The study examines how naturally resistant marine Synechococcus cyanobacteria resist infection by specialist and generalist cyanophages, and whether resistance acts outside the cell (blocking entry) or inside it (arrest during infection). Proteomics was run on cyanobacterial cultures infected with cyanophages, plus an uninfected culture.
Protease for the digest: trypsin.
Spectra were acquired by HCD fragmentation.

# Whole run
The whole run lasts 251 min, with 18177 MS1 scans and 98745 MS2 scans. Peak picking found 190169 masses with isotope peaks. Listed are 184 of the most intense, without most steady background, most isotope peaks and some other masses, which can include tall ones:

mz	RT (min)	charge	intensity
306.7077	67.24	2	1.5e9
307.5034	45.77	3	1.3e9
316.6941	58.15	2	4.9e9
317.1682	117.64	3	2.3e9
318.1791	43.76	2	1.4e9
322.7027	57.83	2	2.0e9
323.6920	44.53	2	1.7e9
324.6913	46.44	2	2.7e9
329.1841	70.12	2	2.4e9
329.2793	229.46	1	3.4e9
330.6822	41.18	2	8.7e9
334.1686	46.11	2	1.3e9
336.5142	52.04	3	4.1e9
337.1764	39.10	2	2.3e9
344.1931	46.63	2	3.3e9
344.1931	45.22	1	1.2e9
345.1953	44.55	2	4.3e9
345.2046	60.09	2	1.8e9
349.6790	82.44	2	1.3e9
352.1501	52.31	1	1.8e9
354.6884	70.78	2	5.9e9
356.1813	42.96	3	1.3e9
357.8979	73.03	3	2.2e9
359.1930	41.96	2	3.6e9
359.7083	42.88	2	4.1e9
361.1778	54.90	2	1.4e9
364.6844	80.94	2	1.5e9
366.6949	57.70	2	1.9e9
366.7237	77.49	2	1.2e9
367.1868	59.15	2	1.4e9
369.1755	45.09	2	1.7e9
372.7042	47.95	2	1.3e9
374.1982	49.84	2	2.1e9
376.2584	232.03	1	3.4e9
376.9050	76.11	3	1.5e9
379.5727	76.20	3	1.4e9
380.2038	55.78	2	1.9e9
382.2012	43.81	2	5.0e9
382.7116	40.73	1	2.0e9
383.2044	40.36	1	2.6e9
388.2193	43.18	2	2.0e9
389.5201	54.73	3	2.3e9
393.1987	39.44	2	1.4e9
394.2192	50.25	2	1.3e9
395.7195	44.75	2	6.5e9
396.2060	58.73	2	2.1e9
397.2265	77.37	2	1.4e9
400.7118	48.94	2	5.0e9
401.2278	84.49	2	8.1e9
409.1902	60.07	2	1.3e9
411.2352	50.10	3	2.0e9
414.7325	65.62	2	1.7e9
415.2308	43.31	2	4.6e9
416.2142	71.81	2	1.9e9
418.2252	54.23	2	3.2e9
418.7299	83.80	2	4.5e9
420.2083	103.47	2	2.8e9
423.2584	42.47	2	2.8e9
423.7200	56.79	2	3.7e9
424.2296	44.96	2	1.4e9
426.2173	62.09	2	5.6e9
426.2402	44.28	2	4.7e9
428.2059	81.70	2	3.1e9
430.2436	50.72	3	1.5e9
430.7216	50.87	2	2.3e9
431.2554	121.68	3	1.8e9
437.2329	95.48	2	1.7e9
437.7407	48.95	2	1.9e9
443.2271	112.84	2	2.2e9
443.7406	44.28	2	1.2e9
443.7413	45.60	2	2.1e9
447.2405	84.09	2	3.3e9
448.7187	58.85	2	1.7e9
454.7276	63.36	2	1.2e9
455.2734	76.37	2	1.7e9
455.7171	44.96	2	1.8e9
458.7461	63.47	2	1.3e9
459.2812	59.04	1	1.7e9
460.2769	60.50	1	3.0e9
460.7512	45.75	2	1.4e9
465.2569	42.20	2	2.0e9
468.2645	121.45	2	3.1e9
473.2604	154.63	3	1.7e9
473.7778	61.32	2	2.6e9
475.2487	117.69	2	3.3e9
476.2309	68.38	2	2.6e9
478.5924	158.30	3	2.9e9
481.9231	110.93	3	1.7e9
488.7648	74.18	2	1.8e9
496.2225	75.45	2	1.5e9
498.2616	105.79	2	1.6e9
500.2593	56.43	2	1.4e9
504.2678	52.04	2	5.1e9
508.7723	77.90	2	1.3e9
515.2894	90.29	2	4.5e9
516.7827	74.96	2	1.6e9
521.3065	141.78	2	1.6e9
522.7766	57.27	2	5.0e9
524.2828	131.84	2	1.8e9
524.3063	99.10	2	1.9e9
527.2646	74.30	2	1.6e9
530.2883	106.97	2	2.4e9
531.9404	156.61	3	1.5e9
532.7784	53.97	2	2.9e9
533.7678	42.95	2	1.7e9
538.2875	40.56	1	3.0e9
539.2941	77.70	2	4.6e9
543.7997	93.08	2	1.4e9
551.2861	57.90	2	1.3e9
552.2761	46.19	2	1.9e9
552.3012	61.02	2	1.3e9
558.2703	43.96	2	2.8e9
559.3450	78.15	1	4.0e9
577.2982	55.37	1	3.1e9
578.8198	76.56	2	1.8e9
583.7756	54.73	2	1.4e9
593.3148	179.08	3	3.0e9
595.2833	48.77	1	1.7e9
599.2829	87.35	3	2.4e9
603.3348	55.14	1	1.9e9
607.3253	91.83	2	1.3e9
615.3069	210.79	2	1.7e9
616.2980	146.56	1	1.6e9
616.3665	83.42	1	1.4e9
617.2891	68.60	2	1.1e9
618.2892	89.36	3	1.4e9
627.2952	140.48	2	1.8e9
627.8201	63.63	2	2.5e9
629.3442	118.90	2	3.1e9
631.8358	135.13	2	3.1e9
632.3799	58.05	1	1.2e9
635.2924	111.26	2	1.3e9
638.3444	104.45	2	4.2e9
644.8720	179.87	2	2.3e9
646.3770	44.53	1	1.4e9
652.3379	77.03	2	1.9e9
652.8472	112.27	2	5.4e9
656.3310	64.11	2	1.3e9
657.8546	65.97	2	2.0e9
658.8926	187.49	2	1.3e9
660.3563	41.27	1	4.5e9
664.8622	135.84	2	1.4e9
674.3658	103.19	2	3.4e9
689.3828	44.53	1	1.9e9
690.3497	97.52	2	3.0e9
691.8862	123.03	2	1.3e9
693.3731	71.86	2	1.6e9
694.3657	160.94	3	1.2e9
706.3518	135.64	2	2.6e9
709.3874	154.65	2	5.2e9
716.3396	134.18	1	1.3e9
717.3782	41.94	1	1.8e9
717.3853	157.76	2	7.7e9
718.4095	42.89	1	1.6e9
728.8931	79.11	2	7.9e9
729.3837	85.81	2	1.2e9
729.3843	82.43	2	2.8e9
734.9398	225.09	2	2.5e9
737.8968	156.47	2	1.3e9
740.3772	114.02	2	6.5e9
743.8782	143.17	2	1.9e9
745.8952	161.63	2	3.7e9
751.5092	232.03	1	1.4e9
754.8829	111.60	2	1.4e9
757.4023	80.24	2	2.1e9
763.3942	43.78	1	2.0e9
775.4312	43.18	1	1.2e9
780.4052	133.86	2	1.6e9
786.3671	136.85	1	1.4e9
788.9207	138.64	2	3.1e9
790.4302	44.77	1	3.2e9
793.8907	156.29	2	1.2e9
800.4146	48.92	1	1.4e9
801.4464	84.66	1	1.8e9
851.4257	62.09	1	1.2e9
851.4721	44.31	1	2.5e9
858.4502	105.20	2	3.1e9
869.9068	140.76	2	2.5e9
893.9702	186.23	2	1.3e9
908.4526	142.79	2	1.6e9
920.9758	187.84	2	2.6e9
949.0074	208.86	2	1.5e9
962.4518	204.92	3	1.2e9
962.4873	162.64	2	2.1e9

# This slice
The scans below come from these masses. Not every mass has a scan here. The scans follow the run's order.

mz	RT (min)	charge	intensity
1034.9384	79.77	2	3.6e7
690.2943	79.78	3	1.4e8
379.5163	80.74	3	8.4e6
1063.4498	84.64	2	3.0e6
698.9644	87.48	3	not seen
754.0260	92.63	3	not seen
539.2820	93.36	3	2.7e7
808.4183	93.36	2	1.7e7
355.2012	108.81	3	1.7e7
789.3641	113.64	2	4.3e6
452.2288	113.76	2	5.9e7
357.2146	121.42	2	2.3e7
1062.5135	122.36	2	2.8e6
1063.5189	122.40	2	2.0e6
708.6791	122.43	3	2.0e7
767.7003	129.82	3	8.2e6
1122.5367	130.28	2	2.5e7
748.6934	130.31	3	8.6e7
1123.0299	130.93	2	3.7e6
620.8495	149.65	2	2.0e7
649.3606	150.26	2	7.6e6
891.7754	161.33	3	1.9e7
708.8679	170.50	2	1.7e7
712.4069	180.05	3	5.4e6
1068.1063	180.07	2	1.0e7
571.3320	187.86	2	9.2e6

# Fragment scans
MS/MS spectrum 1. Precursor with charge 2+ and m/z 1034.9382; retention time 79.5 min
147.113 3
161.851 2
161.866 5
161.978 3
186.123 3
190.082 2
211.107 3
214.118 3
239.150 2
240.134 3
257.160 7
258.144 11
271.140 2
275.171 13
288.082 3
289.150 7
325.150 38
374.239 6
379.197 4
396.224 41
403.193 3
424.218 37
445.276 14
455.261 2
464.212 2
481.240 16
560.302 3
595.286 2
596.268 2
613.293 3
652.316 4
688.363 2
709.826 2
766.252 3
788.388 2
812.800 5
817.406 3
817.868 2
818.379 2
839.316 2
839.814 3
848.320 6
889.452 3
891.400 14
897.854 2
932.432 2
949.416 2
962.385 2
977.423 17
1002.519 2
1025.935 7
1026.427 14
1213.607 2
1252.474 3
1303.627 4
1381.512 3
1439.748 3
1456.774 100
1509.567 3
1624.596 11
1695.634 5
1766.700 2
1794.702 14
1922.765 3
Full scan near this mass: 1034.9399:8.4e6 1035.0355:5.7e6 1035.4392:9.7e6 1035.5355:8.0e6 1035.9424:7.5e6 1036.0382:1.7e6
Proposed peptide: DGDFSEDQSRDEQDAVQK
Estimated confidence: secure, 99%
Labelled peaks: 147.113 (y1+ +K), 275.171 (y2+ +Q), 374.239 (y3+ +V), 445.276 (y4+ +A), 560.302 (y5+ +D), 688.363 (y6+ +Q), 817.406 (y7+ +E), 932.432 (y8+ +D), 1303.627 (y11+ +QSR), 652.316 (y11++), 709.826 (y12++ +D), 817.868 (y14++ +SE), 891.400 (y15++ +F), 977.423 (y17++ +GD), 288.082 (b3+ +DGD), 766.252 (b7+), 1252.474 (b11+), 1381.512 (b12+ +E), 1509.567 (b13+ +Q), 1624.596 (b14+ +D), 812.800 (b14++), 1695.634 (b15+ +A), 848.320 (b15++), 1794.702 (b16+ +V), 897.854 (b16++), 1922.765 (b17+ +Q), 257.160 (y2-H2O+), 258.144 (y2-NH3+), 839.316 (b15-H2O++), 839.814 (b15-NH3++), 1766.700 (a16+), 1025.935 (precursor-H2O++), 1026.427 (precursor-NH3++)

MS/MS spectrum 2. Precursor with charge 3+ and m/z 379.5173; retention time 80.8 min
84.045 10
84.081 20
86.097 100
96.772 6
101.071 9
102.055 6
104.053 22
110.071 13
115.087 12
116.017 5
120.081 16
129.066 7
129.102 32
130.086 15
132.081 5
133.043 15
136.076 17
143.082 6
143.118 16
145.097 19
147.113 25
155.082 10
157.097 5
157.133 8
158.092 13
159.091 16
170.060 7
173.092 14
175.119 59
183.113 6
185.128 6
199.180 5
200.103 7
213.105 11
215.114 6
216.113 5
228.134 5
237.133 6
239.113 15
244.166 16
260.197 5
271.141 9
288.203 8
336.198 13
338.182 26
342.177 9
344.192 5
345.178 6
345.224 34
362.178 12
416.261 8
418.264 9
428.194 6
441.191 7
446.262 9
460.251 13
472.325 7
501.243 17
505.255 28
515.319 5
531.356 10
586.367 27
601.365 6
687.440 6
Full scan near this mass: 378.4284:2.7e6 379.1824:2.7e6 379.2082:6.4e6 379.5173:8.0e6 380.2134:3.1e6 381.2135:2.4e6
Proposed peptide: THVYMC[+57.0215]GLR
Estimated confidence: secure, 99%
Labelled peaks: 175.119 (y1+ +R), 288.203 (y2+ +L), 345.224 (y3+ +G), 505.255 (y4+ +C[+57.0215]), 239.113 (b2+ +TH), 338.182 (b3+ +V), 501.243 (b4+ +Y), 158.092 (y1-NH3+), 86.097 (imm(L/I)), 104.053 (imm(M)), 110.071 (imm(H)), 133.043 (imm(C(cam))), 136.076 (imm(Y))

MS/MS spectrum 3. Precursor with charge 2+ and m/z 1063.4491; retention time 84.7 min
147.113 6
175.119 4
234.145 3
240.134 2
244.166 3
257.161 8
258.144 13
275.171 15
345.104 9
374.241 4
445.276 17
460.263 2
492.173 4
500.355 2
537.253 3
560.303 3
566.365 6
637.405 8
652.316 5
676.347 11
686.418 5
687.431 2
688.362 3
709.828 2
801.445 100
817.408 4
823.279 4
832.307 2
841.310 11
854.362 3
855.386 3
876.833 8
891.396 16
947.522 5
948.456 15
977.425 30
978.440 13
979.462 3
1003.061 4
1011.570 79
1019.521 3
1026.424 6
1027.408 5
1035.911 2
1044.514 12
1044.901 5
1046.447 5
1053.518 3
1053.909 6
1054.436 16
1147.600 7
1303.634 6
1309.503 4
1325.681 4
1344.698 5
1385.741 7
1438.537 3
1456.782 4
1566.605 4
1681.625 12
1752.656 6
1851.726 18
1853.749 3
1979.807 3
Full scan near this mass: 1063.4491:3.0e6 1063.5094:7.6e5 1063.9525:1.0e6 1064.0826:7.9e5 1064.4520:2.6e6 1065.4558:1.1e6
Relative to scan 1, this peptide measures about 57.02 Da heavier. Recurring here: scan 1's y5+, y6+, y7+, y11+, y11++, y12++, y15++ and y17++. Moved by the same mass: scan 1's b3+ to 345.104, b7+ to 823.279, b11+ to 1309.503, b12+ to 1438.537, b13+ to 1566.605.
Proposed peptide: [+57.0215]-DGDFSEDQSRDEQDAVQK
Estimated confidence: uncertain, 55%
Runners-up: D[+57.0215]GDFSEDQSRDEQDAVQK - outside chance, 10%; DGD[+57.0215]FSEDQSRDEQDAVQK - outside chance, 5%
Labelled peaks for the leading candidate: 147.113 (y1+ +K), 275.171 (y2+ +Q), 374.241 (y3+ +V), 445.276 (y4+ +A), 560.303 (y5+ +D), 688.362 (y6+ +Q), 817.408 (y7+ +E), 1303.634 (y11+), 652.316 (y11++), 709.828 (y12++ +D), 891.396 (y15++ +FSE), 977.425 (y17++ +GD), 345.104 (b3+ +[+57.0215]-DGD), 492.173 (b4+ +F), 823.279 (b7+ +SED), 1309.503 (b11+), 1438.537 (b12+ +E), 1566.605 (b13+ +Q), 1681.625 (b14+ +D), 841.310 (b14++), 1752.656 (b15+ +A), 876.833 (b15++), 1851.726 (b16+ +V), 1979.807 (b17+ +Q), 257.161 (y2-H2O+), 258.144 (y2-NH3+), 832.307 (b14-H2O++), 1054.436 (precursor-H2O++)

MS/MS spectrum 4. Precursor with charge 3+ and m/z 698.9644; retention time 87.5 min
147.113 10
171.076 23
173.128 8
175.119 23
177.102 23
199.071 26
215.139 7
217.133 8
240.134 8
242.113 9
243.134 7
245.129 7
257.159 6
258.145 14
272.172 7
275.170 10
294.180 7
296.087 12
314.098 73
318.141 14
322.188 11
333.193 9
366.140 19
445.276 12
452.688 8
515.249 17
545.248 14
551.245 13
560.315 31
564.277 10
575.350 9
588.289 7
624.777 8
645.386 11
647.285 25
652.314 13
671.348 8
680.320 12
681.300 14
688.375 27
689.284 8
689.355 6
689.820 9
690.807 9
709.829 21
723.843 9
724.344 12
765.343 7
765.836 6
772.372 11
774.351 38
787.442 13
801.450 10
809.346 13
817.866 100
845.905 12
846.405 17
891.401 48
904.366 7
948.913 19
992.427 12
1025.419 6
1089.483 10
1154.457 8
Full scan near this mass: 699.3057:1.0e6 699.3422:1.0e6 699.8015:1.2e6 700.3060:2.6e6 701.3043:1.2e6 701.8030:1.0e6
Compared with scan 1, this peptide measures about 26.01 Da heavier. Recurring here: that scan's y1+, y2+, y4+, y11++, y12++, y14++ and y15++. Moved by the same mass: that scan's b3+ to 314.098.
Proposed peptide: [+26.0157]-DGDFSEDQSRDEQDAVQK
Estimated confidence: probable, 85%
Labelled peaks: 147.113 (y1+ +K), 275.170 (y2+ +Q), 445.276 (y4+ +AV), 588.289 (y10++), 652.314 (y11++ +Q), 709.829 (y12++ +D), 774.351 (y13++ +E), 817.866 (y14++ +S), 891.401 (y15++ +F), 948.913 (y16++ +D), 199.071 (b2+ +[+26.0157]-DG), 314.098 (b3+ +D), 257.159 (y2-H2O+), 258.145 (y2-NH3+), 765.343 (y13-H2O++), 765.836 (y13-NH3++), 809.346 (y14-NH3++), 296.087 (b3-H2O+), 171.076 (a2+)

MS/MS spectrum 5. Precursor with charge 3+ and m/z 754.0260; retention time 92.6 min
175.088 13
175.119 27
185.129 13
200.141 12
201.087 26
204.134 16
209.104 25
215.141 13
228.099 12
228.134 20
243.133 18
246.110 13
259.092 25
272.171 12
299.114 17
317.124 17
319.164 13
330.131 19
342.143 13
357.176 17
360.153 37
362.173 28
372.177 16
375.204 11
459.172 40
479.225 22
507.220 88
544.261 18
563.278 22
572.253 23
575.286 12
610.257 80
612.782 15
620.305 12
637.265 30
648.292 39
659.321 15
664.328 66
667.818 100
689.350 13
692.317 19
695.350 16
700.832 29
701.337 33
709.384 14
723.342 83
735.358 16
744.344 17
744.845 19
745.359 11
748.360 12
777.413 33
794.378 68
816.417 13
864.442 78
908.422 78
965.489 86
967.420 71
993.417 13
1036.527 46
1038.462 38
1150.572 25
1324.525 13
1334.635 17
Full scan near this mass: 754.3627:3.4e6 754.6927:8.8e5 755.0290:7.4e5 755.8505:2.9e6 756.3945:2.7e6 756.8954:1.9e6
Proposed peptide: HADATNIANW[+15.9949]NATSITNNSTK
Estimated confidence: probable, 90%
Labelled peaks: 563.278 (y5+), 664.328 (y6+ +T), 777.413 (y7+ +I), 864.442 (y8+ +S), 965.489 (y9+ +T), 1036.527 (y10+ +A), 1150.572 (y11+ +N), 209.104 (b2+ +HA), 610.257 (b6+), 723.342 (b7+ +I), 362.173 (b7++), 794.378 (b8+ +A), 908.422 (b9+ +N), 648.292 (b12++ +W[+15.9949]NA), 1334.635 (y12-H2O+), 667.818 (y12-H2O++), 695.350 (a7+), 185.129 (IA internal), 200.141 (NI-CO internal), 215.141 (IT internal), 228.134 (NI internal), 317.124 (NW[+15.9949] internal)

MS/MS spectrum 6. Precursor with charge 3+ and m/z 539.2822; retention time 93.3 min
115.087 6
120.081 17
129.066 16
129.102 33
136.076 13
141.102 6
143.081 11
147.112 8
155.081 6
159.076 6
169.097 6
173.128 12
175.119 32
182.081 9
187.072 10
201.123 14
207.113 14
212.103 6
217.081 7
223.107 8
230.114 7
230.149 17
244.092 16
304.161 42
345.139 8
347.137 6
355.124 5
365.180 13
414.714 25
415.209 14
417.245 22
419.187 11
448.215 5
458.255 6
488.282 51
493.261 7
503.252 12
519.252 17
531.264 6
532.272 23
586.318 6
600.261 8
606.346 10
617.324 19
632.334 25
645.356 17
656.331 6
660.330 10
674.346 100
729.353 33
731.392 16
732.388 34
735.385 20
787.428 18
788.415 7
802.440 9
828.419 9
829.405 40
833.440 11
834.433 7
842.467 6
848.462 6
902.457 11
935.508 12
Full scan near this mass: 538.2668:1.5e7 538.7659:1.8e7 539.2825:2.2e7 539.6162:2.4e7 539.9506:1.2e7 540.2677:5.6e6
Proposed peptide: TKVEQQDLGEAIER
Estimated confidence: secure, 99%
Labelled peaks: 175.119 (y1+ +R), 304.161 (y2+ +E), 417.245 (y3+ +I), 488.282 (y4+ +A), 617.324 (y5+ +E), 674.346 (y6+ +G), 787.428 (y7+ +L), 902.457 (y8+ +D), 230.149 (b2+ +TK), 458.255 (b4+ +VE), 586.318 (b5+ +Q), 829.405 (b7+ +QD), 415.209 (b7++), 656.331 (y6-H2O+)
Looks chimeric with: GSMAVLAASDR (2+), giving 347.137 (b4+), 448.215 (y4+), 519.252 (y5+), 632.334 (y6+), 802.440 (y8+)

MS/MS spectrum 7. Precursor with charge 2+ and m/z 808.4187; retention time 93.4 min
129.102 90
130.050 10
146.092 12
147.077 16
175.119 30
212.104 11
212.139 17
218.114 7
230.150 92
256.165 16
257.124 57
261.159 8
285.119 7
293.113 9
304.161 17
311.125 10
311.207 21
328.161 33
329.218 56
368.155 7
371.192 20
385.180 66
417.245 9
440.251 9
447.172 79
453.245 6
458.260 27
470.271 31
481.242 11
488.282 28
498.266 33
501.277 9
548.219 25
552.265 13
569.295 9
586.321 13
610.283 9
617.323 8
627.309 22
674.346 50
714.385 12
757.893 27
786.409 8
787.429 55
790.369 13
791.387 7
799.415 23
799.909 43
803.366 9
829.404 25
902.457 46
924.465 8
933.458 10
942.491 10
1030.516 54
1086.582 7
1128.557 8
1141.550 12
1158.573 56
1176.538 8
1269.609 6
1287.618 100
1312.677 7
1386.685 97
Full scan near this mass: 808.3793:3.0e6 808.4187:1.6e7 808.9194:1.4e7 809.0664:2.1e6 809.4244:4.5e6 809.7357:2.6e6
Same neutral mass as scan 6, at another charge and at about the same time. Recurring here: scan 6's y1+, y2+, y3+, y4+, y5+, y6+, y7+ and y8+.
Proposed peptide: TKVEQQDLGEAIER
Estimated confidence: secure, 99%
Labelled peaks: 175.119 (y1+ +R), 304.161 (y2+ +E), 417.245 (y3+ +I), 488.282 (y4+ +A), 617.323 (y5+ +E), 674.346 (y6+ +G), 787.429 (y7+ +L), 902.457 (y8+ +D), 1030.516 (y9+ +Q), 1158.573 (y10+ +Q), 1287.618 (y11+ +E), 1386.685 (y12+ +V), 757.893 (y13++ +K), 230.150 (b2+ +TK), 329.218 (b3+ +V), 458.260 (b4+ +E), 586.321 (b5+ +Q), 829.404 (b7+ +QD), 942.491 (b8+ +L), 1128.557 (b10+ +GE), 1312.677 (b12+ +AI), 470.271 (y4-H2O+), 1141.550 (y10-NH3+), 1269.609 (y11-H2O+), 212.139 (b2-H2O+), 311.207 (b3-H2O+), 440.251 (b4-H2O+), 569.295 (b5-NH3+), 799.415 (precursor-H2O++), 799.909 (precursor-NH3++), 257.124 (QQ internal), 371.192 (LGEA internal)

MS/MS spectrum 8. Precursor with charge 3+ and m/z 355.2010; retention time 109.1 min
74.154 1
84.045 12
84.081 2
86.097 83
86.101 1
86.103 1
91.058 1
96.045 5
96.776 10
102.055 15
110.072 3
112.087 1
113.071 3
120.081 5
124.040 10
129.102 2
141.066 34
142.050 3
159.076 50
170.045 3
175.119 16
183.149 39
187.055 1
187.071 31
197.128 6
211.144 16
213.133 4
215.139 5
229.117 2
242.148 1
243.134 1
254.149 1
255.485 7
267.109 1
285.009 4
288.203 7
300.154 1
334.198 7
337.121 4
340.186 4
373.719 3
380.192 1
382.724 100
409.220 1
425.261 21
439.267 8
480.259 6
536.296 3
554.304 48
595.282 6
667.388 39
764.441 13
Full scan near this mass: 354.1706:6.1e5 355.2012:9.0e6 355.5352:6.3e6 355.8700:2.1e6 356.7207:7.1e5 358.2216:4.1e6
Proposed peptide: GELPLEHLR
Estimated confidence: secure, 99%
Labelled peaks: 175.119 (y1+ +R), 288.203 (y2+ +L), 425.261 (y3+ +H), 213.133 (y3++), 554.304 (y4+ +E), 667.388 (y5+ +L), 334.198 (y5++), 764.441 (y6+ +P), 382.724 (y6++), 255.485 (y6+++), 439.267 (y7++ +L), 187.071 (b2+ +GE), 300.154 (b3+ +L), 536.296 (y4-H2O+), 373.719 (y6-H2O++), 159.076 (a2+), 183.149 (LP-CO internal), 211.144 (LP internal), 215.139 (EL-CO internal), 243.134 (EL internal), 267.109 (EH internal), 340.186 (ELP internal), 380.192 (LEH internal), 84.045 (imm(E-H2O)), 86.097 (imm(L/I)), 102.055 (imm(E)), 110.072 (imm(H)), 112.087 (imm(R-NH3))

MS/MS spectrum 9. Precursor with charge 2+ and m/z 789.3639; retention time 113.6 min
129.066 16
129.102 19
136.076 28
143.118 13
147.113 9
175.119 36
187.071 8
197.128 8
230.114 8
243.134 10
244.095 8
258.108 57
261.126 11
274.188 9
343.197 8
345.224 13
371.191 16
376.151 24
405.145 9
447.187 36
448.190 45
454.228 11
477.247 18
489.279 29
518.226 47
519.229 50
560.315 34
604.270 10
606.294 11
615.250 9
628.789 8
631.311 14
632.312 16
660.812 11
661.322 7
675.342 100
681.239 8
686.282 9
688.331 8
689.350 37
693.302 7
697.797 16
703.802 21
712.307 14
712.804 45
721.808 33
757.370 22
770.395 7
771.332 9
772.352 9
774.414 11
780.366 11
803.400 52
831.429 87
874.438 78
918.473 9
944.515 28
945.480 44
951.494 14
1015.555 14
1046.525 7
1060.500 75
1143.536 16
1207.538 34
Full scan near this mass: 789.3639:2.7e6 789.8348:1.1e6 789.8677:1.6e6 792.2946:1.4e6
Proposed peptide: AGELM[+15.9949]DAANEAGSAVR
Estimated confidence: secure, 99%
Labelled peaks: 175.119 (y1+ +R), 274.188 (y2+ +V), 345.224 (y3+ +A), 489.279 (y5+ +GS), 560.315 (y6+ +A), 689.350 (y7+ +E), 803.400 (y8+ +N), 874.438 (y9+ +A), 945.480 (y10+ +A), 1060.500 (y11+ +D), 1207.538 (y12+ +M[+15.9949]), 604.270 (y12++), 660.812 (y13++ +L), 129.066 (b2+ +AG), 258.108 (b3+ +E), 371.191 (b4+ +L), 518.226 (b5+ +M[+15.9949]), 1143.536 (y12-CH4SO+), 454.228 (b5-CH4SO+), 615.250 (b6-H2O+), 686.282 (b7-H2O+), 230.114 (a3+), 343.197 (a4+), 757.370 (precursor-CH4SO++), 780.366 (precursor-H2O++), 187.071 (GE internal), 243.134 (EL internal), 244.095 (NE internal), 261.126 (LM[+15.9949] internal), 376.151 (LM[+15.9949]D internal), 405.145 (M[+15.9949]DAA internal), 447.187 (GELM[+15.9949] internal)

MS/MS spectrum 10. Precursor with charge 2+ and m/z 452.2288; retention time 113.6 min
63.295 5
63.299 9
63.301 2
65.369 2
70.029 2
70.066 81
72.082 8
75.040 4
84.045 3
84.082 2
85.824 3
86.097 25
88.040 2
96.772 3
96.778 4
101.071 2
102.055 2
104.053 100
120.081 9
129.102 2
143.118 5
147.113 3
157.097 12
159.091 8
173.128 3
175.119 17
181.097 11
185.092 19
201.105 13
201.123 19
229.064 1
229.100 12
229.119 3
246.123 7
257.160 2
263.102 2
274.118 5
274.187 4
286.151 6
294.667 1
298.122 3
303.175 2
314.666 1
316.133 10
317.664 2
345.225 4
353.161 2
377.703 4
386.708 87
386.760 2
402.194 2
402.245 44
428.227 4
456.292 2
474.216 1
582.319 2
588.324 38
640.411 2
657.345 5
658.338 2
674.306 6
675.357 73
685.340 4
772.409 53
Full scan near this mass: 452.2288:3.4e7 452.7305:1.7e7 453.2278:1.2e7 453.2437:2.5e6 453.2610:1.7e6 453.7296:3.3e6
Proposed peptide: MPSWGAVR
Estimated confidence: secure, 99%
Labelled peaks: 175.119 (y1+ +R), 274.187 (y2+ +V), 345.225 (y3+ +A), 402.245 (y4+ +G), 588.324 (y5+ +W), 294.667 (y5++), 675.357 (y6+ +S), 772.409 (y7+ +P), 386.708 (y7++), 229.100 (b2+ +MP), 316.133 (b3+ +S), 257.160 (y2-NH3+), 286.151 (y5-NH3++), 657.345 (y6-H2O+), 377.703 (y7-H2O++), 298.122 (b3-H2O+), 201.105 (a2+), 157.097 (PS-CO internal), 185.092 (PS internal), 246.123 (SW-CO internal), 274.118 (SW internal), 70.066 (imm(P)), 72.082 (imm(V)), 104.053 (imm(M)), 159.091 (imm(W))

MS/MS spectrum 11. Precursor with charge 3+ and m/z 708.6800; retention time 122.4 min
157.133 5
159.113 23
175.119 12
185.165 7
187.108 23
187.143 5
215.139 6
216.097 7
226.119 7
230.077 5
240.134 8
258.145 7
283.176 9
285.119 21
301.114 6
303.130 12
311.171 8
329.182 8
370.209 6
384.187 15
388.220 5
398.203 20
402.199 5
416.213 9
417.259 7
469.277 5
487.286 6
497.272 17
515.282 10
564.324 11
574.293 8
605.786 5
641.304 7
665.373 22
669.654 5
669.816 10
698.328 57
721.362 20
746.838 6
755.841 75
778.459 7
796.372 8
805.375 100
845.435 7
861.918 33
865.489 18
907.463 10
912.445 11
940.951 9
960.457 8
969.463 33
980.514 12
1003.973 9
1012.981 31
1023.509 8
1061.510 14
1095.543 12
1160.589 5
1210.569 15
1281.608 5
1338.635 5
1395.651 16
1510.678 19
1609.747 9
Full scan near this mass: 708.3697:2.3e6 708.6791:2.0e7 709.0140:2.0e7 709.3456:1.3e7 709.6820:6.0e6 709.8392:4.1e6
Proposed peptide: VSGGTIVDGGADDDSLTFNKR
Estimated confidence: secure, 99%
Labelled peaks: 175.119 (y1+ +R), 417.259 (y3+ +NK), 564.324 (y4+ +F), 665.373 (y5+ +T), 778.459 (y6+ +L), 865.489 (y7+ +S), 980.514 (y8+ +D), 1095.543 (y9+ +D), 1210.569 (y10+ +D), 605.786 (y10++), 1281.608 (y11+ +A), 641.304 (y11++), 1338.635 (y12+ +G), 669.816 (y12++), 1395.651 (y13+ +G), 698.328 (y13++), 1510.678 (y14+ +D), 755.841 (y14++), 1609.747 (y15+ +V), 805.375 (y15++), 861.918 (y16++ +I), 912.445 (y17++ +T), 940.951 (y18++ +G), 969.463 (y19++ +G), 1012.981 (y20++ +S), 187.108 (b2+ +VS), 402.199 (b5+ +GGT), 515.282 (b6+ +I), 746.838 (y14-H2O++), 796.372 (y15-H2O++), 960.457 (y19-H2O++), 1003.973 (y20-H2O++), 226.119 (b3-H2O+), 384.187 (b5-H2O+), 497.272 (b6-H2O+), 159.113 (a2+), 487.286 (a6+), 187.143 (TI-CO internal), 215.139 (TI internal), 216.097 (GGT internal), 230.077 (DGG internal), 301.114 (DGGA internal), 303.130 (SGGT internal), 329.182 (GGTI internal)

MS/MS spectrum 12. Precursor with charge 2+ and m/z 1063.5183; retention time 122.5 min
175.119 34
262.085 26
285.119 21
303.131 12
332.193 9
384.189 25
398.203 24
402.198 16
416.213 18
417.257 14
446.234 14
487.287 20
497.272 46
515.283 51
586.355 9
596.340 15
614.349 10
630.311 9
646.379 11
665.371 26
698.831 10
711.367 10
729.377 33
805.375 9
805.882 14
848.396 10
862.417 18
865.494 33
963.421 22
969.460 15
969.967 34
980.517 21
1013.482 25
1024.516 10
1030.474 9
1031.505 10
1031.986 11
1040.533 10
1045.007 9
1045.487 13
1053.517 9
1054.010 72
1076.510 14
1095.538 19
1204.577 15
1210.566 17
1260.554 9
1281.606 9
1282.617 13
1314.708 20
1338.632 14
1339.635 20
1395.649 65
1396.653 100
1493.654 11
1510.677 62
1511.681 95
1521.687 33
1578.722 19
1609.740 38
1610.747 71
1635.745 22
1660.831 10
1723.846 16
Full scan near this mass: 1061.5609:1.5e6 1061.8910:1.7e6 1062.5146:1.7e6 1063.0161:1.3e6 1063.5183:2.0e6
Proposed peptide: VSGGTIVDGGADDDSLTFNKR selected as M+2
Estimated confidence: secure, 99%
Labelled peaks: 175.119 (y1+ +R), 417.257 (y3+ +NK), 665.371 (y5+ +TF), 865.494 (y7+ +SL), 980.517 (y8+ +D), 1095.538 (y9+ +D), 1210.566 (y10+ +D), 1281.606 (y11+ +A), 1338.632 (y12+ +G), 1395.649 (y13+ +G), 1510.677 (y14+ +D), 1609.740 (y15+ +V), 805.375 (y15++), 969.460 (y19++), 402.198 (b5+), 515.283 (b6+ +I), 614.349 (b7+ +V), 729.377 (b8+ +D), 1493.654 (y14-NH3+), 384.189 (b5-H2O+), 497.272 (b6-H2O+), 596.340 (b7-H2O+), 711.367 (b8-H2O+), 487.287 (a6+), 586.355 (a7+), 1053.517 (precursor-H2O++), 1054.010 (precursor-NH3++), 303.131 (SGGT internal), 805.882 (y15++ isotope), 969.967 (y19++ isotope), 1282.617 (y11+ isotope), 1339.635 (y12+ isotope), 1396.653 (y13+ isotope), 1511.681 (y14+ isotope), 1610.747 (y15+ isotope)

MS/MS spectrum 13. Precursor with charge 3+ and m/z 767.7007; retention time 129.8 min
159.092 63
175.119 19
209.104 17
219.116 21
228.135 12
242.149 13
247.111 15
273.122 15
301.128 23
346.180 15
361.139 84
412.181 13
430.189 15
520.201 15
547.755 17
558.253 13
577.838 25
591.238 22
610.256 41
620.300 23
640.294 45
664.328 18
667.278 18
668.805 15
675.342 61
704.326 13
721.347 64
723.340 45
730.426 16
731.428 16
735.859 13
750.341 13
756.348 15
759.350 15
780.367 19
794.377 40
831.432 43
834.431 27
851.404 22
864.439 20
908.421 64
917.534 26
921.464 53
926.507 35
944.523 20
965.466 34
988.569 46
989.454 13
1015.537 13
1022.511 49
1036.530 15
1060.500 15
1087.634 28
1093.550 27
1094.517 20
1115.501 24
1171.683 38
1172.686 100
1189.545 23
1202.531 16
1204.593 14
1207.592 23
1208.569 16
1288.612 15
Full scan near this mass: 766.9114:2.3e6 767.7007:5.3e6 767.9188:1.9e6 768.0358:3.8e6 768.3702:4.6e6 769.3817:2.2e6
Proposed peptide: no reliable match

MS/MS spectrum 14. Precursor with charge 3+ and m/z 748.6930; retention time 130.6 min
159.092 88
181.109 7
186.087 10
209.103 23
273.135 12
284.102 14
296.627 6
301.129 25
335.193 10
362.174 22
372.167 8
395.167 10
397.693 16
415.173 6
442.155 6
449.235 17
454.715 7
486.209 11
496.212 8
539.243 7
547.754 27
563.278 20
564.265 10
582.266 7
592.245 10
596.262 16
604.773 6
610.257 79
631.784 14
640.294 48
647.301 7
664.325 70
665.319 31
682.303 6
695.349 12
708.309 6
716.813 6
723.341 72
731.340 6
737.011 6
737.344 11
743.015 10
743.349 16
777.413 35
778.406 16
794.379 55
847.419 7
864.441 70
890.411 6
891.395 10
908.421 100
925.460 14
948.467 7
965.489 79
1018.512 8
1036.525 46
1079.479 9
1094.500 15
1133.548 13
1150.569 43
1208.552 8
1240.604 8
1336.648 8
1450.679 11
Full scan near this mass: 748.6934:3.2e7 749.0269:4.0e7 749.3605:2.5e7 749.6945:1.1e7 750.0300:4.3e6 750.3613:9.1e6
Relative to scan 5, this peptide measures about 16.00 Da lighter. The peaks in common include scan 5's b9+, y5+, y6+, y7+, y8+, y9+, y10+ and y11+. Shifted by that mass, divided by the ion's charge: scan 5's b12++ to 640.294.
Proposed peptide: HADATNIANWNATSITNNSTK
Estimated confidence: secure, 99%
Labelled peaks: 335.193 (y3+ +STK), 449.235 (y4+ +N), 563.278 (y5+ +N), 664.325 (y6+ +T), 777.413 (y7+ +I), 864.441 (y8+ +S), 965.489 (y9+ +T), 1036.525 (y10+ +A), 1150.569 (y11+ +N), 1336.648 (y12+ +W), 1450.679 (y13+ +N), 925.460 (y17++), 209.103 (b2+ +HA), 395.167 (b4+ +DA), 496.212 (b5+ +T), 610.257 (b6+ +N), 723.341 (b7+ +I), 362.174 (b7++), 794.379 (b8+ +A), 397.693 (b8++), 908.421 (b9+ +N), 454.715 (b9++), 1094.500 (b10+ +W), 547.754 (b10++), 1208.552 (b11+ +N), 604.773 (b11++), 640.294 (b12++ +A), 273.135 (y5-H2O++), 647.301 (y6-NH3+), 847.419 (y8-NH3+), 948.467 (y9-NH3+), 1018.512 (y10-H2O+), 1133.548 (y11-NH3+), 592.245 (b6-H2O+), 296.627 (b6-H2O++), 890.411 (b9-H2O+), 891.395 (b9-NH3+), 539.243 (b10-NH3++), 596.262 (b11-NH3++), 631.784 (b12-NH3++), 682.303 (b13-NH3++), 181.109 (a2+), 582.266 (a6+), 695.349 (a7+), 743.015 (precursor-NH3+++), 186.087 (AN internal), 301.129 (NW internal), 372.167 (ANW internal), 415.173 (NWN internal), 486.209 (ANWN internal), 743.349 (precursor-NH3+++ isotope)

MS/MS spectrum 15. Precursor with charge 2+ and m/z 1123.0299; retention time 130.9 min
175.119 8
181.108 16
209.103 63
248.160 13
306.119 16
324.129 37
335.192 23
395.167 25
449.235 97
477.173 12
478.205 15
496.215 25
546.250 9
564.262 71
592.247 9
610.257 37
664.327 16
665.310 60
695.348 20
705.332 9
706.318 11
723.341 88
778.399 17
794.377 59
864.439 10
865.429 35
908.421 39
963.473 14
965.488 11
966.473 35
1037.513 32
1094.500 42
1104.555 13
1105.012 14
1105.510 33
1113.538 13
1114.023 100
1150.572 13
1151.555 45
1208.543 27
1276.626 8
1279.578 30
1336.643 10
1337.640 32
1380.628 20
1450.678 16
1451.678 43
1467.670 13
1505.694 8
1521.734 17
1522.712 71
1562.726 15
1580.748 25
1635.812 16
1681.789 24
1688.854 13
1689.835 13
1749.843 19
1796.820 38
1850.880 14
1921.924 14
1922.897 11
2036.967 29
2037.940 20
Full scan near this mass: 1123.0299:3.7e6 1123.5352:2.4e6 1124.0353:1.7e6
Relative to scan 14, the neutral mass is about 0.99 Da heavier. Shared peaks include that scan's b6+, b7+, b8+, b9+, b10+, b11+, y3+ and y4+. Moved by the same mass: scan 14's y5+ to 564.262, y6+ to 665.310, y7+ to 778.399, y8+ to 865.429, y9+ to 966.473.
Proposed peptide: HADATNIANWNATSITN[+0.9840]NSTK
Estimated confidence: secure, 98%
Labelled peaks: 248.160 (y2+ +TK), 335.192 (y3+ +S), 449.235 (y4+ +N), 564.262 (y5+ +N[+0.9840]), 665.310 (y6+ +T), 778.399 (y7+ +I), 865.429 (y8+ +S), 966.473 (y9+ +T), 1037.513 (y10+ +A), 1151.555 (y11+ +N), 1337.640 (y12+ +W), 1451.678 (y13+ +N), 1522.712 (y14+ +A), 1749.843 (y16+ +NI), 1850.880 (y17+ +T), 1921.924 (y18+ +A), 2036.967 (y19+ +D), 209.103 (b2+ +HA), 324.129 (b3+ +D), 395.167 (b4+ +A), 496.215 (b5+ +T), 610.257 (b6+ +N), 723.341 (b7+ +I), 794.377 (b8+ +A), 908.421 (b9+ +N), 1094.500 (b10+ +W), 1208.543 (b11+ +N), 1279.578 (b12+ +A), 1380.628 (b13+ +T), 1467.670 (b14+ +S), 1580.748 (b15+ +I), 1681.789 (b16+ +T), 1796.820 (b17+ +N[+0.9840]), 546.250 (y5-H2O+), 1505.694 (y14-NH3+), 306.119 (b3-H2O+), 478.205 (b5-H2O+), 592.247 (b6-H2O+), 705.332 (b7-H2O+), 706.318 (b7-NH3+), 1562.726 (b15-H2O+), 181.108 (a2+), 695.348 (a7+), 1114.023 (precursor-H2O++)

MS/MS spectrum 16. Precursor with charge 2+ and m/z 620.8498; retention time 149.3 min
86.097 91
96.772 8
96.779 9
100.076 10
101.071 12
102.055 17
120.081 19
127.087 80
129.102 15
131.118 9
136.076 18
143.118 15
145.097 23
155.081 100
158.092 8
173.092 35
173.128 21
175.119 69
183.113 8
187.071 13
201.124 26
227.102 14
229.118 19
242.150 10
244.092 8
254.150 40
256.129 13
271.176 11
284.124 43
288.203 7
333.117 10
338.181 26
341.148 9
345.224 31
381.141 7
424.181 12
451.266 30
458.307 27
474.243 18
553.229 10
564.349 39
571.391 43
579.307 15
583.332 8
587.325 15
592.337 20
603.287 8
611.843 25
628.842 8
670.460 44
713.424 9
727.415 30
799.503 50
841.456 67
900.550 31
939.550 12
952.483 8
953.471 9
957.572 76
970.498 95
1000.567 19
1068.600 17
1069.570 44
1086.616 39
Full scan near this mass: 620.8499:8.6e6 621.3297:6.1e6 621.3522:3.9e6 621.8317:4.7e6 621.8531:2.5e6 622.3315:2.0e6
Proposed peptide: GPEGTEVILGLR
Estimated confidence: secure, 99%
Labelled peaks: 175.119 (y1+ +R), 288.203 (y2+ +L), 345.224 (y3+ +G), 458.307 (y4+ +L), 571.391 (y5+ +I), 670.460 (y6+ +V), 799.503 (y7+ +E), 900.550 (y8+ +T), 957.572 (y9+ +G), 1086.616 (y10+ +E), 592.337 (y11++ +P), 155.081 (b2+ +GP), 284.124 (b3+ +E), 341.148 (b4+ +G), 158.092 (y1-NH3+), 271.176 (y2-NH3+), 1068.600 (y10-H2O+), 583.332 (y11-H2O++), 424.181 (b5-H2O+), 553.229 (b6-H2O+), 127.087 (a2+), 256.129 (a3+), 611.843 (precursor-H2O++), 187.071 (EG internal), 201.124 (EV-CO internal), 227.102 (PE internal), 229.118 (EV internal), 86.097 (imm(L/I)), 102.055 (imm(E))

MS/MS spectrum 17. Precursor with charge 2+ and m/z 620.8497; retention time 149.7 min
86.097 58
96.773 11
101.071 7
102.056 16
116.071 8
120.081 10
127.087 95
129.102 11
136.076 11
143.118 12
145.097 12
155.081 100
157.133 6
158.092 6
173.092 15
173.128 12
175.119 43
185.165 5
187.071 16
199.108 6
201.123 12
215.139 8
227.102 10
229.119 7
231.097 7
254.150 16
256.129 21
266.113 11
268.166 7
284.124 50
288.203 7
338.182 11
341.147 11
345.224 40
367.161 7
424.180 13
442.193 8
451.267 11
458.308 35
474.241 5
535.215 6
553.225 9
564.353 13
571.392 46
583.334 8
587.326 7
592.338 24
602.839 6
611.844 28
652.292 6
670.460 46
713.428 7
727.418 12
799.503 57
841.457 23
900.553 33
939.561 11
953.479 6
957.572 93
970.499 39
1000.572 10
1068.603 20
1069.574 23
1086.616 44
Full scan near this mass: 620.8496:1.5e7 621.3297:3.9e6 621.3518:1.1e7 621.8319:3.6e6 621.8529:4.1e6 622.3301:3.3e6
Same precursor as scan 16 and at about the same time. Recurring here: that scan's y4+, y5+, y6+, y7+, y8+, y9+, y10+ and y11++.
Proposed peptide: GPEGTEVILGLR
Estimated confidence: secure, 99%
Labelled peaks: 175.119 (y1+ +R), 288.203 (y2+ +L), 345.224 (y3+ +G), 458.308 (y4+ +L), 571.392 (y5+ +I), 670.460 (y6+ +V), 799.503 (y7+ +E), 900.553 (y8+ +T), 957.572 (y9+ +G), 1086.616 (y10+ +E), 592.338 (y11++ +P), 155.081 (b2+ +GP), 284.124 (b3+ +E), 341.147 (b4+ +G), 442.193 (b5+ +T), 158.092 (y1-NH3+), 939.561 (y9-H2O+), 1068.603 (y10-H2O+), 583.334 (y11-H2O++), 266.113 (b3-H2O+), 424.180 (b5-H2O+), 553.225 (b6-H2O+), 652.292 (b7-H2O+), 127.087 (a2+), 256.129 (a3+), 611.844 (precursor-H2O++), 187.071 (EG internal), 199.108 (PE-CO internal), 201.123 (EV-CO internal), 227.102 (PE internal), 229.119 (EV internal), 231.097 (TE internal), 86.097 (imm(L/I)), 102.056 (imm(E))

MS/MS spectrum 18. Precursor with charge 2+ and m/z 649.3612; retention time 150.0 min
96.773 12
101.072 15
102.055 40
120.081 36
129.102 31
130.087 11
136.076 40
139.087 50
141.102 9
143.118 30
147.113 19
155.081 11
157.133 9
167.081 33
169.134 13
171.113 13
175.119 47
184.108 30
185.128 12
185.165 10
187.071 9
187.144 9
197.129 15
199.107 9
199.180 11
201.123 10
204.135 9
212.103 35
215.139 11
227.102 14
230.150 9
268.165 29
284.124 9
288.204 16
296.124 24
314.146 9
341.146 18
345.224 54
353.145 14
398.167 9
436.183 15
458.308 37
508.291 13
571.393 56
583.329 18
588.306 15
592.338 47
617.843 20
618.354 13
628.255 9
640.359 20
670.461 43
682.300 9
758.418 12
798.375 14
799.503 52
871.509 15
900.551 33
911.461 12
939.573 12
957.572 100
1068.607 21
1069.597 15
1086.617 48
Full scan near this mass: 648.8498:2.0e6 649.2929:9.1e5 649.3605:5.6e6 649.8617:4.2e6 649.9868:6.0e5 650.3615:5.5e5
Relative to scan 16, this peptide measures about 57.02 Da heavier. The peaks in common include that scan's y4+, y5+, y6+, y7+, y8+, y9+, y10+ and y11++. Shifted by that mass: scan 16's b2+ to 212.103, b3+ to 341.146, b4+ to 398.167.
Proposed peptide: [+57.0215]-GPEGTEVILGLR
Estimated confidence: probable, 85%
Labelled peaks: 175.119 (y1+ +R), 288.204 (y2+ +L), 345.224 (y3+ +G), 458.308 (y4+ +L), 571.393 (y5+ +I), 670.461 (y6+ +V), 799.503 (y7+ +E), 900.551 (y8+ +T), 957.572 (y9+ +G), 1086.617 (y10+ +E), 592.338 (y11++ +P), 212.103 (b2+ +[+57.0215]-GP), 341.146 (b3+ +E), 398.167 (b4+ +G), 628.255 (b6+ +TE), 1068.607 (y10-H2O+), 1069.597 (y10-NH3+), 583.329 (y11-H2O++), 184.108 (a2+), 640.359 (precursor-H2O++), 143.118 (LG-CO internal), 171.113 (LG internal), 187.071 (EG internal), 199.107 (PE-CO internal), 227.102 (PE internal), 284.124 (PEG internal), 102.055 (imm(E))

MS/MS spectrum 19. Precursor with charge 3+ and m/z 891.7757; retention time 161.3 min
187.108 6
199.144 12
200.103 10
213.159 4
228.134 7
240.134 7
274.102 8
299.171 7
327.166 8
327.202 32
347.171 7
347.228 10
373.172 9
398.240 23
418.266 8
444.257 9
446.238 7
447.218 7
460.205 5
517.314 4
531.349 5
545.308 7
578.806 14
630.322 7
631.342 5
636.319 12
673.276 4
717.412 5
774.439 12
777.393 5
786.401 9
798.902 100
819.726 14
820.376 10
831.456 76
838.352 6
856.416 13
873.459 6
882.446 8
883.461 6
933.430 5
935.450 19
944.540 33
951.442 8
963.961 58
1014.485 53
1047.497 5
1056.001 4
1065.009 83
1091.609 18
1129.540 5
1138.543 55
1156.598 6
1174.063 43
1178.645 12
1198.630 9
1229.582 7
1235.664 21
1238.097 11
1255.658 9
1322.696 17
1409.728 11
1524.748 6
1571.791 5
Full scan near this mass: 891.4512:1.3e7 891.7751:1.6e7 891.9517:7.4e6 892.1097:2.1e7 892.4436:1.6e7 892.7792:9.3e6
Proposed peptide: VVQAFTTGSADPLDDLRQEGEPTAR
Estimated confidence: secure, 99%
Labelled peaks: 444.257 (y4+), 630.322 (y6+ +GE), 1156.598 (y10+), 578.806 (y10++), 636.319 (y11++ +D), 798.902 (y14++ +PLD), 856.416 (y15++ +D), 935.450 (y17++ +SA), 963.961 (y18++ +G), 1014.485 (y19++ +T), 1065.009 (y20++ +T), 1138.543 (y21++ +F), 1174.063 (y22++ +A), 1238.097 (y23++ +Q), 199.144 (b2+ +VV), 327.202 (b3+ +Q), 398.240 (b4+ +A), 545.308 (b5+ +F), 1056.001 (y20-H2O++), 1129.540 (y21-H2O++), 1229.582 (y23-NH3++), 517.314 (a5+), 200.103 (QA internal), 228.134 (VQ internal), 274.102 (SAD internal), 299.171 (VQA internal), 347.171 (QAF internal), 446.238 (VQAF internal)

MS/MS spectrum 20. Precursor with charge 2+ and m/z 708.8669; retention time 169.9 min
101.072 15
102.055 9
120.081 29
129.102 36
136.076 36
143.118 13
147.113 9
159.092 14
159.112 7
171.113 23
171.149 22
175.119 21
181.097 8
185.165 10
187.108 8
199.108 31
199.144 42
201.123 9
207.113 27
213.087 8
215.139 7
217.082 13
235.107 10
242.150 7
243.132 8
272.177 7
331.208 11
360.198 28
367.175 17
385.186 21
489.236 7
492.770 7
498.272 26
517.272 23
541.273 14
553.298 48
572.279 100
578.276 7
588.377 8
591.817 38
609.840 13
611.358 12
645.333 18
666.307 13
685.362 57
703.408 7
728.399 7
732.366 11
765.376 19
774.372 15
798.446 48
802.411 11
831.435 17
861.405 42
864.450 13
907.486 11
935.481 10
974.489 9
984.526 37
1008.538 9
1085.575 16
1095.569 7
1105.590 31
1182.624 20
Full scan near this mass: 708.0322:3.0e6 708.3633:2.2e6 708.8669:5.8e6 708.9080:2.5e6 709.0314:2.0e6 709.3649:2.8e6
Proposed peptide: AYPTWLLPDGQR
Estimated confidence: secure, 99%
Labelled peaks: 175.119 (y1+ +R), 360.198 (y3+ +GQ), 572.279 (y5+ +PD), 685.362 (y6+ +L), 798.446 (y7+ +L), 984.526 (y8+ +W), 492.770 (y8++), 1085.575 (y9+ +T), 1182.624 (y10+ +P), 591.817 (y10++), 235.107 (b2+ +AY), 732.366 (b6+), 207.113 (a2+), 367.175 (PTW-H2O internal), 385.186 (PTW internal), 498.272 (PTWL internal), 611.358 (PTWLL internal), 101.072 (imm(Q)), 136.076 (imm(Y)), 159.092 (imm(W))

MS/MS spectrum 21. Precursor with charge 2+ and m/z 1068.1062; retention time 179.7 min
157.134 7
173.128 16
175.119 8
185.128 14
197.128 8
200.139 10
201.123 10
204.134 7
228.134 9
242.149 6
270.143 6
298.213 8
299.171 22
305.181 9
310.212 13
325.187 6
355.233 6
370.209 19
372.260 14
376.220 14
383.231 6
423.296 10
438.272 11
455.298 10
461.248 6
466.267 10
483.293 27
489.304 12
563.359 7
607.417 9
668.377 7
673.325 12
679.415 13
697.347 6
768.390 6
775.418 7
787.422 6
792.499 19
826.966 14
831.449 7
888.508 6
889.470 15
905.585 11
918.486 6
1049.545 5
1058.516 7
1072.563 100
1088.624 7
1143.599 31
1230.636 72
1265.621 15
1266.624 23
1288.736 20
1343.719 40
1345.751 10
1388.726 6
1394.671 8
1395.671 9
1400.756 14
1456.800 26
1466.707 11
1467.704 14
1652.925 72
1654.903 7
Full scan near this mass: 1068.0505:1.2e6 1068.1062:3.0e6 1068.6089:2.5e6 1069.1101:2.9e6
Proposed peptide: LALGQPVLLSAPGSENVIATGK
Estimated confidence: secure, 99%
Labelled peaks: 204.134 (y2+ +GK), 305.181 (y3+ +T), 376.220 (y4+ +A), 489.304 (y5+ +I), 918.486 (y9+), 1072.563 (y11+ +PG), 1143.599 (y12+ +A), 1230.636 (y13+ +S), 1343.719 (y14+ +L), 1456.800 (y15+ +L), 1652.925 (y17+ +PV), 826.966 (y17++), 185.128 (b2+ +LA), 298.213 (b3+ +L), 355.233 (b4+ +G), 483.293 (b5+ +Q), 679.415 (b7+ +PV), 792.499 (b8+ +L), 905.585 (b9+ +L), 466.267 (b5-NH3+), 157.134 (a2+), 455.298 (a5+), 173.128 (LS-CO internal), 197.128 (PV internal), 201.123 (LS internal), 242.149 (ALG internal), 299.171 (LGQ internal), 310.212 (PVL internal), 325.187 (QPV internal), 370.209 (ALGQ internal), 423.296 (PVLL internal), 438.272 (QPVL internal)

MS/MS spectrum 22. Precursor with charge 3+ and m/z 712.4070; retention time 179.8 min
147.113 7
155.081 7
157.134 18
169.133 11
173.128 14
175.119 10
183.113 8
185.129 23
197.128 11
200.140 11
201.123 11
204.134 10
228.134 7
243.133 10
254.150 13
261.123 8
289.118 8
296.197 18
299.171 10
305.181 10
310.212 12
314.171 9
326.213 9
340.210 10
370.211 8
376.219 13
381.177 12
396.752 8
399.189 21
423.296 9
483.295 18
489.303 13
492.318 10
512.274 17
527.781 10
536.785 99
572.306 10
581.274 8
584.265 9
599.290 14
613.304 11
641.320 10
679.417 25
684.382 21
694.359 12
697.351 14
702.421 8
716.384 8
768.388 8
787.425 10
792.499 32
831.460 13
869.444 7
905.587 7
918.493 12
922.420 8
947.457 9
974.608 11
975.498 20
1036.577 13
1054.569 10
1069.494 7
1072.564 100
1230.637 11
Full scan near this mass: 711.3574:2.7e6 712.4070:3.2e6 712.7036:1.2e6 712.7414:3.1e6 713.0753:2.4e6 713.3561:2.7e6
Same neutral mass as scan 21, at another charge and at about the same time. Shared peaks include that scan's b9+, y2+, y3+, y4+, y5+, y9+, y11+ and y13+.
Proposed peptide: LALGQPVLLSAPGSENVIATGK
Estimated confidence: secure, 99%
Labelled peaks: 147.113 (y1+ +K), 204.134 (y2+ +G), 305.181 (y3+ +T), 376.219 (y4+ +A), 489.303 (y5+ +I), 702.421 (y7+ +NV), 831.460 (y8+ +E), 918.493 (y9+ +S), 975.498 (y10+ +G), 1072.564 (y11+ +P), 536.785 (y11++), 572.306 (y12++ +A), 1230.637 (y13+ +S), 185.129 (b2+ +LA), 483.295 (b5+ +LGQ), 679.417 (b7+ +PV), 792.499 (b8+ +L), 905.587 (b9+ +L), 1054.569 (y11-H2O+), 527.781 (y11-H2O++), 974.608 (b10-H2O+), 157.134 (a2+), 155.081 (PG internal), 169.133 (PV-CO internal), 173.128 (LS-CO internal), 183.113 (LS-H2O internal), 197.128 (PV internal), 201.123 (LS internal), 299.171 (LGQ internal), 310.212 (PVL internal), 370.211 (ALGQ internal), 423.296 (PVLL internal), 584.265 (PGSENV internal)

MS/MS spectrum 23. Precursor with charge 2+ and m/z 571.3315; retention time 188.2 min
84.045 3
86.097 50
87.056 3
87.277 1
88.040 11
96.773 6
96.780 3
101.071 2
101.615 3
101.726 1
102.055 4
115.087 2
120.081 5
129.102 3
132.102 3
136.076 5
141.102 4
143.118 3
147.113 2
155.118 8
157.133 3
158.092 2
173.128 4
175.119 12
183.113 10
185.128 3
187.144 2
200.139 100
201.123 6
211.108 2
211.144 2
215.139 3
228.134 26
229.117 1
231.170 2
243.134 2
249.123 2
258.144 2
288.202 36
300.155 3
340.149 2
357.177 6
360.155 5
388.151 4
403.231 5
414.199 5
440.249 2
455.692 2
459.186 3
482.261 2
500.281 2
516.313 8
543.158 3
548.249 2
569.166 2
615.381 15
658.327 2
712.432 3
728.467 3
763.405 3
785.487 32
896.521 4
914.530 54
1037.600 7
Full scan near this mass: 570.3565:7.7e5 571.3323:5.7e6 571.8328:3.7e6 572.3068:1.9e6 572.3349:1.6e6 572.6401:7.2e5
Proposed peptide: NIEGLVLDLR
Estimated confidence: secure, 99%
Labelled peaks: 175.119 (y1+ +R), 288.202 (y2+ +L), 403.231 (y3+ +D), 516.313 (y4+ +L), 615.381 (y5+ +V), 728.467 (y6+ +L), 785.487 (y7+ +G), 914.530 (y8+ +E), 228.134 (b2+ +NI), 357.177 (b3+ +E), 414.199 (b4+ +G), 158.092 (y1-NH3+), 896.521 (y8-H2O+), 211.108 (b2-NH3+), 340.149 (b3-NH3+), 87.056 (a1+), 200.139 (a2+), 201.123 (LD-CO internal), 215.139 (IE-CO internal), 229.117 (LD internal), 243.134 (IE internal), 300.155 (IEG internal), 84.045 (imm(E-H2O)), 86.097 (imm(L/I)), 88.040 (imm(D)), 102.055 (imm(E))

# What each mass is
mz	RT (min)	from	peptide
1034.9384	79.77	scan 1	DGDFSEDQSRDEQDAVQK
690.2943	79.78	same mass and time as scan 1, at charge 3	DGDFSEDQSRDEQDAVQK
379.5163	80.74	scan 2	THVYMC[+57.0215]GLR
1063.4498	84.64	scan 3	[+57.0215]-DGDFSEDQSRDEQDAVQK (uncertain)
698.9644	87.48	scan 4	[+26.0157]-DGDFSEDQSRDEQDAVQK
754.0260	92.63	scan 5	HADATNIANW[+15.9949]NATSITNNSTK
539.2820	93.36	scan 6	TKVEQQDLGEAIER
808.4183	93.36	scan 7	TKVEQQDLGEAIER
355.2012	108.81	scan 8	GELPLEHLR
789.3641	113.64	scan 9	AGELM[+15.9949]DAANEAGSAVR
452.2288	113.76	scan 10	MPSWGAVR
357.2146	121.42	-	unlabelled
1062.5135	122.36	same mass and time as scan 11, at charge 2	VSGGTIVDGGADDDSLTFNKR
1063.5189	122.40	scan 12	VSGGTIVDGGADDDSLTFNKR selected as M+2
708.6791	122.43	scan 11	VSGGTIVDGGADDDSLTFNKR
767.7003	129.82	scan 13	unlabelled
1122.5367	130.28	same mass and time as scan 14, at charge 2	HADATNIANWNATSITNNSTK
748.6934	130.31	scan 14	HADATNIANWNATSITNNSTK
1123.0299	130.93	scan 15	HADATNIANWNATSITN[+0.9840]NSTK
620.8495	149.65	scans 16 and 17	GPEGTEVILGLR
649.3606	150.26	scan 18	[+57.0215]-GPEGTEVILGLR
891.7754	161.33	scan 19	VVQAFTTGSADPLDDLRQEGEPTAR
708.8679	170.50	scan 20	AYPTWLLPDGQR
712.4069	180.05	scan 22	LALGQPVLLSAPGSENVIATGK
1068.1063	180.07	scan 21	LALGQPVLLSAPGSENVIATGK
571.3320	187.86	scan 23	NIEGLVLDLR